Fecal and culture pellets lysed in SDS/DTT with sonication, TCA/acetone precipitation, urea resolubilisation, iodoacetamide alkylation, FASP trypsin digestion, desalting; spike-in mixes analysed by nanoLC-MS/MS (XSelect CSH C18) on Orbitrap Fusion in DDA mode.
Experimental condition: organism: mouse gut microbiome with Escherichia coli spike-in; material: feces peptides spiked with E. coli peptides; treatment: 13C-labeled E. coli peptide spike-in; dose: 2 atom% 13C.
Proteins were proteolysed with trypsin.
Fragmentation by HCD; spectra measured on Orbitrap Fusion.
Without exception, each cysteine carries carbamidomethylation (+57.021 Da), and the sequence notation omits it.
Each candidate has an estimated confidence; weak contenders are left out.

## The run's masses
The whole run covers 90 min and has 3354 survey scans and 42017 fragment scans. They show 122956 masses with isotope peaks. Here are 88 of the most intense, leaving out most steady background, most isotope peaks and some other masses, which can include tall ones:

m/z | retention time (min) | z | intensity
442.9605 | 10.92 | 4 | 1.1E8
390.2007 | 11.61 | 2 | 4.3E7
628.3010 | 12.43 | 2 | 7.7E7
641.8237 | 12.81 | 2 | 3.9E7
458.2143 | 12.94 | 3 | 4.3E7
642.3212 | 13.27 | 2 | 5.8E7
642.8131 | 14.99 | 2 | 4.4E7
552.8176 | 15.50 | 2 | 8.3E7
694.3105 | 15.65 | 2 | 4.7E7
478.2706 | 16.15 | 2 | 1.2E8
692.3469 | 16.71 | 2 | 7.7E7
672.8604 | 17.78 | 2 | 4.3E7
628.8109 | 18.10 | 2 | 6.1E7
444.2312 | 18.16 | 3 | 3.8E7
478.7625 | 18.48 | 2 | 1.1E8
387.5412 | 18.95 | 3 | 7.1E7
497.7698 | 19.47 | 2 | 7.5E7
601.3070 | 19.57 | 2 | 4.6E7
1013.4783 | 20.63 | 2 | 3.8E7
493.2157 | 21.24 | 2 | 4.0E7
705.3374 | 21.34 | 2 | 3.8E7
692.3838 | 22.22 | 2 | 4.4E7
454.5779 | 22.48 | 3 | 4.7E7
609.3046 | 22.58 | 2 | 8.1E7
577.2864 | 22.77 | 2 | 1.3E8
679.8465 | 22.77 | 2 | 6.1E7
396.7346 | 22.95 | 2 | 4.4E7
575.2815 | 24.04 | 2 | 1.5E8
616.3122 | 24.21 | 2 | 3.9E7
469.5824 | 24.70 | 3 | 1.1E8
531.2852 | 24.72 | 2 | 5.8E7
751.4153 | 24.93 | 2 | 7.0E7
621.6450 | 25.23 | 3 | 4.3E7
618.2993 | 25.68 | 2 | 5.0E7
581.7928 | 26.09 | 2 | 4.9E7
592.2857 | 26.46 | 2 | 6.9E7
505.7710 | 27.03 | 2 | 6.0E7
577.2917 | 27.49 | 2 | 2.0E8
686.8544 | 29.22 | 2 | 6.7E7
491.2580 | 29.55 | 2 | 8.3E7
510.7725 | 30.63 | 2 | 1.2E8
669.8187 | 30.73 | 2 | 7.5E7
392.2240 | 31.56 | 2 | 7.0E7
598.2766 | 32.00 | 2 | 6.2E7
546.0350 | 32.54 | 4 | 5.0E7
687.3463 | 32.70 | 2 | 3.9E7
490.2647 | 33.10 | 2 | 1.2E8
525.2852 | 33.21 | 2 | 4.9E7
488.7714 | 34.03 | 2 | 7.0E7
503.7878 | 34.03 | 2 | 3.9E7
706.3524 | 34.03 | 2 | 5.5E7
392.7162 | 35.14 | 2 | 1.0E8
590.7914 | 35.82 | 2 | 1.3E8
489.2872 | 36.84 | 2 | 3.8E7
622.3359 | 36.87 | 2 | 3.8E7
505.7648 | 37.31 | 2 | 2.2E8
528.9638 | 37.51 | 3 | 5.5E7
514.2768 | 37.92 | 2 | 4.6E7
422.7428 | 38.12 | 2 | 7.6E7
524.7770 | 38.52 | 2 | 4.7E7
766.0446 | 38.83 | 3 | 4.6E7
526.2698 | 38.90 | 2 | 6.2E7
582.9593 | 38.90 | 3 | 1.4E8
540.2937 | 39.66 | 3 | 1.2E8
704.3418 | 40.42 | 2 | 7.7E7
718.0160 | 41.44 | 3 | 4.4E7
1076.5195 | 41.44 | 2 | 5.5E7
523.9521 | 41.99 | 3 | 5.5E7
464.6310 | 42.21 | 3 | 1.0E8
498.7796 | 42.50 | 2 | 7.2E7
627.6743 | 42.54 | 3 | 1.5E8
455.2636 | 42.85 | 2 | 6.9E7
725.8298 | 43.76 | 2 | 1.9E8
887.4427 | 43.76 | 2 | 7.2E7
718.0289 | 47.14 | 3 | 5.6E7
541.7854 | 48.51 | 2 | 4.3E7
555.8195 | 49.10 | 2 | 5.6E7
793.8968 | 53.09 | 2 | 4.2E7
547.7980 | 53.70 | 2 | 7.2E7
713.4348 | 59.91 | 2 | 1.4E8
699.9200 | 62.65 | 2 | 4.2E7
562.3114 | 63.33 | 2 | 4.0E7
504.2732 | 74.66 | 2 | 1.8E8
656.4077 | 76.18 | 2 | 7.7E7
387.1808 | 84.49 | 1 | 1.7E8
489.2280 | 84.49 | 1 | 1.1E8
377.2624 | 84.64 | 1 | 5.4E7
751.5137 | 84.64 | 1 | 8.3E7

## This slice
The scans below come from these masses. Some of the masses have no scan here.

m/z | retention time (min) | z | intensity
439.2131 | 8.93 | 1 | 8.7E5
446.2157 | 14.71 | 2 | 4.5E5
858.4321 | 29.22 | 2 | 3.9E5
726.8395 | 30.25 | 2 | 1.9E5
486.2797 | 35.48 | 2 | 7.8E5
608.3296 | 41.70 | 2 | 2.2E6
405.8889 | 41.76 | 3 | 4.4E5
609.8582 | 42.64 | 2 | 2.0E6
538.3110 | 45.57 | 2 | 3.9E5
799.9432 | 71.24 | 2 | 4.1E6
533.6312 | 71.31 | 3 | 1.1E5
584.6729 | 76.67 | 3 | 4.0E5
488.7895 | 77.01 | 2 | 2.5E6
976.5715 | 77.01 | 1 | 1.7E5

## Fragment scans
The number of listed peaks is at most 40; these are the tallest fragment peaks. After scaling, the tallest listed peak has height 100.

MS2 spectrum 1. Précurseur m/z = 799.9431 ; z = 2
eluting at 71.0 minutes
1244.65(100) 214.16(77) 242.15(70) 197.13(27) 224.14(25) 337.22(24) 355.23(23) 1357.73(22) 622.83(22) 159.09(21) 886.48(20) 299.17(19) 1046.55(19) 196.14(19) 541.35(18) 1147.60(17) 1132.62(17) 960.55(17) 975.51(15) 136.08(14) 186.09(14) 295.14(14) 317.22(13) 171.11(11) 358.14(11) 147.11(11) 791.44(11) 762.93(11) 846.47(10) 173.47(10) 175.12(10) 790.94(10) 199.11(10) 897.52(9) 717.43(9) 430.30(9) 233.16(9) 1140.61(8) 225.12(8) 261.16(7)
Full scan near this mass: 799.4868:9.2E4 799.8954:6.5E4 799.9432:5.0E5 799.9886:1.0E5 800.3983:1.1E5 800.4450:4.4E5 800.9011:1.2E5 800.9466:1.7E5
Peak annotations: 147.11 y(1) +K, 317.22 y(3) +GL, 430.30 y(4) +L, 717.43 y(6) +TW, 846.47 y(7) +E, 975.51 y(8) +E, 1046.55 y(9) +A, 1147.60 y(10) +T, 1244.65 y(11) +P, 622.83 y(11)++, 1357.73 y(12) +L, 242.15 b(2) +QI, 355.23 b(3) +L, 224.14 b(2)-H2O, 225.12 b(2)-NH3, 337.22 b(3)-H2O, 214.16 a(2), 790.94 precursor-H2O++, 171.11 int LG, 199.11 int PT, 159.09 immonium W, 791.44 precursor-H2O++ isotope
Shortlist:
1) QILPTAEETWLGLK, 0.99

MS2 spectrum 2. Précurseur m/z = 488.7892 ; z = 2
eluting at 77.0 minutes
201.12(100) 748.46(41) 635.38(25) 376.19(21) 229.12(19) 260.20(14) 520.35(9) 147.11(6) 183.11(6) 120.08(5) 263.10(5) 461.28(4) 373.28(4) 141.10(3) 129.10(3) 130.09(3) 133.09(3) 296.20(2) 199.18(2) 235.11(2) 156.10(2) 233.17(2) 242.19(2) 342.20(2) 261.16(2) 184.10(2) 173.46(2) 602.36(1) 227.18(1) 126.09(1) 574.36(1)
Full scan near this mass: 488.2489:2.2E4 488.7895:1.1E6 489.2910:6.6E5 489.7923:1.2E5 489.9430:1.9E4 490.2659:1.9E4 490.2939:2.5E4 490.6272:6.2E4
Peak annotations: 147.11 y(1) +K, 260.20 y(2) +L, 373.28 y(3) +I, 520.35 y(4) +F, 635.38 y(5) +D, 748.46 y(6) +I, 229.12 b(2) +DL, 342.20 b(3) +I, 129.10 y(1)-H2O, 130.09 y(1)-NH3, 242.19 y(2)-H2O, 201.12 a(2), 199.18 int LI-CO, 227.18 int LI, 233.17 int FI-CO, 235.11 int DF-CO, 261.16 int FI, 263.10 int DF, 376.19 int IDF, 120.08 immonium F
Shortlist:
1) DLIDFILK, 0.99

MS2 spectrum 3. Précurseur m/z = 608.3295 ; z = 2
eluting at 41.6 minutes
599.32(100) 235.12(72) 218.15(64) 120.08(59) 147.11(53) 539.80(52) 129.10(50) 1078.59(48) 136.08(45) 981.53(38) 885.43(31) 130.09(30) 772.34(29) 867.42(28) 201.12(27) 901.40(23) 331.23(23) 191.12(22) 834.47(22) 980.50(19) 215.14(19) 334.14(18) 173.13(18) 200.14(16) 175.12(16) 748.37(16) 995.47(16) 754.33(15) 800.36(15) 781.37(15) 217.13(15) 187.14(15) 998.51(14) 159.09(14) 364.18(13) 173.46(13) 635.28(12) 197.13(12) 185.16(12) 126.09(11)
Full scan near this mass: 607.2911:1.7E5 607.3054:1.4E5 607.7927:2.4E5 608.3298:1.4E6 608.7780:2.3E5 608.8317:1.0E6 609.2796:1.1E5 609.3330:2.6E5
Peak annotations: 147.11 y(1) +K, 218.15 y(2) +A, 331.23 y(3) +L, 834.47 y(7), 981.53 y(8) +F, 1078.59 y(9) +P, 539.80 y(9)++, 235.12 b(2) +HP, 772.34 b(6), 885.43 b(7) +I, 998.51 b(8) +L, 129.10 y(1)-H2O, 130.09 y(1)-NH3, 200.14 y(2)-H2O, 201.12 y(2)-NH3, 364.18 b(3)-H2O, 754.33 b(6)-H2O, 867.42 b(7)-H2O, 980.50 b(8)-H2O, 599.32 precursor-H2O++, 635.28 int PFDQF, 748.37 int PFDQFI, 120.08 immonium F
Shortlist:
1) HPFDQFILAK, 0.99

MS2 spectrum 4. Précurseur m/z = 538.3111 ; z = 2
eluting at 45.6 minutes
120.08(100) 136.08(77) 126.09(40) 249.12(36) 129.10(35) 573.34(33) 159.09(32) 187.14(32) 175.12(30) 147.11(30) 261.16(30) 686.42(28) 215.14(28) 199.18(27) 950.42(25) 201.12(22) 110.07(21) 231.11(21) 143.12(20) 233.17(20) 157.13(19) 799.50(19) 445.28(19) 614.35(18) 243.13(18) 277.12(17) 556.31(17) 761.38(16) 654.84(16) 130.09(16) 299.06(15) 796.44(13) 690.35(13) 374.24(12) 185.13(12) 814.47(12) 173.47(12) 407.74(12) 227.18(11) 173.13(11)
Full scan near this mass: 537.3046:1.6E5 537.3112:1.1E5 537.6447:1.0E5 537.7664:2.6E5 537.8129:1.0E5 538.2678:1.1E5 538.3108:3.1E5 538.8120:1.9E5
Peak annotations: 147.11 y(1) +K, 261.16 y(2) +N, 374.24 y(3) +I, 445.28 y(4) +A, 573.34 y(5) +Q, 686.42 y(6) +I, 799.50 y(7) +L, 277.12 b(2) +EF, 129.10 y(1)-H2O, 130.09 y(1)-NH3, 556.31 y(5)-NH3, 249.12 a(2), 120.08 immonium F
Shortlist:
1) EFLIQAINK, 0.99

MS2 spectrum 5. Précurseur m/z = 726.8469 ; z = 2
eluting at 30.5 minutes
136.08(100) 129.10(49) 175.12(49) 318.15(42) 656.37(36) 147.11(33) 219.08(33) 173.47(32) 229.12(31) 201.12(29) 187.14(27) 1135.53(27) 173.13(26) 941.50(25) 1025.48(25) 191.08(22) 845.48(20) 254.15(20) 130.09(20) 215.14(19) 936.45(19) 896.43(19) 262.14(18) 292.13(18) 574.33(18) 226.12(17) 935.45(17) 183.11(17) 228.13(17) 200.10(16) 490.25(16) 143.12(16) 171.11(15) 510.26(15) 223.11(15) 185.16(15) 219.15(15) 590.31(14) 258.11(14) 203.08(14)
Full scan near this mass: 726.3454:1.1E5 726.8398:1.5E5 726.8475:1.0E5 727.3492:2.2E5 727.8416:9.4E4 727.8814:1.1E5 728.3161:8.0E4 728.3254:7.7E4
Peak annotations: 147.11 y(1) +K, 262.14 y(2) +D, 510.26 y(4) +TF, 896.43 y(8), 1025.48 y(9) +E, 229.12 b(2) +LD, 129.10 y(1)-H2O, 130.09 y(1)-NH3, 1135.53 y(10)-H2O, 201.12 a(2)
Shortlist:
1) LDAQEGETVTFDK, 0.99

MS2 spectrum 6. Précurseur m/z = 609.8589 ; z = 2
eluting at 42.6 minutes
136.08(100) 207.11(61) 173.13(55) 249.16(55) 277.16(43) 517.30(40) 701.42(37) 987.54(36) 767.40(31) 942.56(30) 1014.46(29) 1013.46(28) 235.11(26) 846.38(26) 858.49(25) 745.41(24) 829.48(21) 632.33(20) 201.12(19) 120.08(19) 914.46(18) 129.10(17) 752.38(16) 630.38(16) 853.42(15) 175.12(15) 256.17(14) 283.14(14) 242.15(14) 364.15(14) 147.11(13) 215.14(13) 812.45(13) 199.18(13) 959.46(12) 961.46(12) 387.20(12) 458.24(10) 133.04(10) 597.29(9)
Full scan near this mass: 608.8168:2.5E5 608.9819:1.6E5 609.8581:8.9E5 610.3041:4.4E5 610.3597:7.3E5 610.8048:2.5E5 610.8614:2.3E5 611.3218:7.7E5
Peak annotations: 147.11 y(1) +K, 517.30 y(5), 630.38 y(6) +L, 701.42 y(7) +A, 829.48 y(8) +Q, 942.56 y(9) +L, 277.16 b(2) +YL, 129.10 y(1)-H2O, 812.45 y(8)-NH3, 249.16 a(2), 136.08 immonium Y
Shortlist:
1) YLLQALPATTK, 0.99

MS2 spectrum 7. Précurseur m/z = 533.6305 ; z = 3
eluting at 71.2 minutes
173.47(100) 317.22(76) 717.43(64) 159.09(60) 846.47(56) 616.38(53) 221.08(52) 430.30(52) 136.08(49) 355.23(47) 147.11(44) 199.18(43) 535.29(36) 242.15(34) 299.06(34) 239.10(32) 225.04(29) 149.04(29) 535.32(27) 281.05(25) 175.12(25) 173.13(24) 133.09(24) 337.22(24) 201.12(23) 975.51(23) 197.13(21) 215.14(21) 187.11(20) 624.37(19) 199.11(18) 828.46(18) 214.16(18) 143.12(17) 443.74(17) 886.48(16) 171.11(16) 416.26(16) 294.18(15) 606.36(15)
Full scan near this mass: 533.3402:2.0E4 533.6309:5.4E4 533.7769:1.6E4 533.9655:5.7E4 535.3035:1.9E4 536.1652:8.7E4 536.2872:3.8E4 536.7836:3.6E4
Same neutral mass as scan 1, in a different charge state and at about the same time. Shared peaks include scan 1's b(2), b(3), y(1), y(3), y(4), y(6), y(7) and y(8).
Peak annotations: 147.11 y(1) +K, 317.22 y(3) +GL, 430.30 y(4) +L, 616.38 y(5) +W, 717.43 y(6) +T, 846.47 y(7) +E, 975.51 y(8) +E, 242.15 b(2) +QI, 355.23 b(3) +L, 624.37 b(6) +PTA, 828.46 y(7)-H2O, 337.22 b(3)-H2O, 535.32 b(5)-H2O, 606.36 b(6)-H2O, 214.16 a(2), 143.12 int LG-CO, 171.11 int LG, 199.11 int PT, 159.09 immonium W
Shortlist:
1) QILPTAEETWLGLK, 0.99

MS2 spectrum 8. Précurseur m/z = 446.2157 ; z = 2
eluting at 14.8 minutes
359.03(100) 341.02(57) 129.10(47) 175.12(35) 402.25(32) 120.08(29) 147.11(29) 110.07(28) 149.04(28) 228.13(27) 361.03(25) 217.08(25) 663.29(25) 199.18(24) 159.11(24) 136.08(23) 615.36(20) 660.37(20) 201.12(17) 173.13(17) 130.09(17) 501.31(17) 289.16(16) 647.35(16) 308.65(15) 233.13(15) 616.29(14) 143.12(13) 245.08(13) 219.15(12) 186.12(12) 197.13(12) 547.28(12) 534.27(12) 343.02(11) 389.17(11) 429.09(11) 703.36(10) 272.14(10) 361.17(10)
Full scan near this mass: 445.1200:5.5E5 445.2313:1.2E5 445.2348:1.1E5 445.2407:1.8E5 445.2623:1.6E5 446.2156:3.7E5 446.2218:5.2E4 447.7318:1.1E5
Peak annotations: 147.11 y(1) +K, 534.27 y(5), 647.35 y(6) +I, 245.08 b(2) +ED, 129.10 y(1)-H2O, 130.09 y(1)-NH3, 217.08 a(2)
Shortlist:
1) EDINAAMK, 0.90

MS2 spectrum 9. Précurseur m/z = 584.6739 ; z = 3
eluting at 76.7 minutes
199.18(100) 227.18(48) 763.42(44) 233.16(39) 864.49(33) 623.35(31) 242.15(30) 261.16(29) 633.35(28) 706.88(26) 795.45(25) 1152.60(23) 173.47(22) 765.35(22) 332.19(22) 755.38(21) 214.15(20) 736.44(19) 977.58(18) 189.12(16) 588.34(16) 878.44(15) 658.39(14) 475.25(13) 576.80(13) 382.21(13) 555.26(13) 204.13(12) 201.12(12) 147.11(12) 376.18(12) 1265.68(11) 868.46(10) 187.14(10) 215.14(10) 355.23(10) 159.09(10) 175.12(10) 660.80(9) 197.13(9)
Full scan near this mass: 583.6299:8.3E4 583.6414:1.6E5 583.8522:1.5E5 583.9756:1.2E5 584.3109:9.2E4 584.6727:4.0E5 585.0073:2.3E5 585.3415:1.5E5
Peak annotations: 147.11 y(1) +K, 204.13 y(2) +G, 332.19 y(4) +GA, 658.39 y(7) +NLV, 795.45 y(8) +H, 1152.60 y(11) +DEI, 576.80 y(11)++, 1265.68 y(12) +I, 633.35 y(12)++, 706.88 y(13)++ +F, 763.42 y(14)++ +L, 227.18 b(2) +II, 199.18 a(2), 233.16 int LF-CO, 261.16 int LF, 376.18 int FID
Shortlist:
1) IILFIDEIHNLVGAGK, 0.99

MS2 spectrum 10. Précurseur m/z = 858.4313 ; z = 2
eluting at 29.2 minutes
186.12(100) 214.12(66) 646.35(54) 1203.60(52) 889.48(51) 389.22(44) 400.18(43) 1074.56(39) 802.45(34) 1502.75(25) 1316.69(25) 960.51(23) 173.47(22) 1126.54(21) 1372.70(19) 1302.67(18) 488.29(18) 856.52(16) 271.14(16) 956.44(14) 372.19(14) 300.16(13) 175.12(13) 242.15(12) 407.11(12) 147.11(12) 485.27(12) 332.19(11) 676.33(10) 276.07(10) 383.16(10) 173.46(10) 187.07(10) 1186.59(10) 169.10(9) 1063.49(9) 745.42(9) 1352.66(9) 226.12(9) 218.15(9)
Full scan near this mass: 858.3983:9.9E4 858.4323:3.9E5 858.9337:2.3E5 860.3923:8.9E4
Peak annotations: 147.11 y(1) +K, 218.15 y(2) +A, 332.19 y(3) +N, 389.22 y(4) +G, 488.29 y(5) +V, 646.35 y(7) +GT, 745.42 y(8) +V, 802.45 y(9) +G, 889.48 y(10) +S, 960.51 y(11) +A, 1074.56 y(12) +N, 1203.60 y(13) +E, 1316.69 y(14) +L, 1502.75 y(16) +GE, 214.12 b(2) +NV, 271.14 b(3) +G, 400.18 b(4) +E, 372.19 y(4)-NH3, 383.16 b(4)-NH3, 186.12 a(2), 187.07 int GE, 300.16 int GEL
Shortlist:
1) NVGELENASGVGTVGNAK, 0.99

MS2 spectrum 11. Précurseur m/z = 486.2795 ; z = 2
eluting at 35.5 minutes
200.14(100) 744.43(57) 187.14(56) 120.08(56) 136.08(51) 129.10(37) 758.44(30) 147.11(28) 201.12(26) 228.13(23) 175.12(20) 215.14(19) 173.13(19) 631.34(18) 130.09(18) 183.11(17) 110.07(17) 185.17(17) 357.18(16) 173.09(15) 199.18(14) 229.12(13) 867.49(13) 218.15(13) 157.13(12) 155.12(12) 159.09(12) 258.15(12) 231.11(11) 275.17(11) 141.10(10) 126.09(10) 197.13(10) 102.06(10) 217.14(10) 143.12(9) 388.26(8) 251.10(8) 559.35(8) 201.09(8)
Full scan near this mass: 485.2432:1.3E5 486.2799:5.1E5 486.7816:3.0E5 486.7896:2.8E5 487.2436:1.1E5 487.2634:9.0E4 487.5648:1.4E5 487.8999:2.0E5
Peak annotations: 147.11 y(1) +K, 275.17 y(2) +Q, 388.26 y(3) +L, 631.34 y(5) +NE, 744.43 y(6) +L, 228.13 b(2) +NI, 129.10 y(1)-H2O, 130.09 y(1)-NH3, 258.15 y(2)-NH3, 200.14 a(2), 357.18 int LNE, 102.06 immonium E
Shortlist:
1) NILNELQK, 0.90

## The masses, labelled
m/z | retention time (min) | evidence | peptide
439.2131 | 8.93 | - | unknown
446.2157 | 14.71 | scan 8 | EDINAAMK
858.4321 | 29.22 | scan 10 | NVGELENASGVGTVGNAK
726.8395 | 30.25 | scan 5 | LDAQEGETVTFDK
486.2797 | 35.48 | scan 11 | NILNELQK
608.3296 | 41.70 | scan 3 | HPFDQFILAK
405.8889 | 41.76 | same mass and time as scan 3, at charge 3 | HPFDQFILAK
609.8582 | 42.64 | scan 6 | YLLQALPATTK
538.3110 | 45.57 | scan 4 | EFLIQAINK
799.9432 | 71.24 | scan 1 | QILPTAEETWLGLK
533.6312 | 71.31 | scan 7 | QILPTAEETWLGLK
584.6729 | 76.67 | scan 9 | IILFIDEIHNLVGAGK
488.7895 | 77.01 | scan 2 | DLIDFILK
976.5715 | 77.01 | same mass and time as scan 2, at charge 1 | DLIDFILK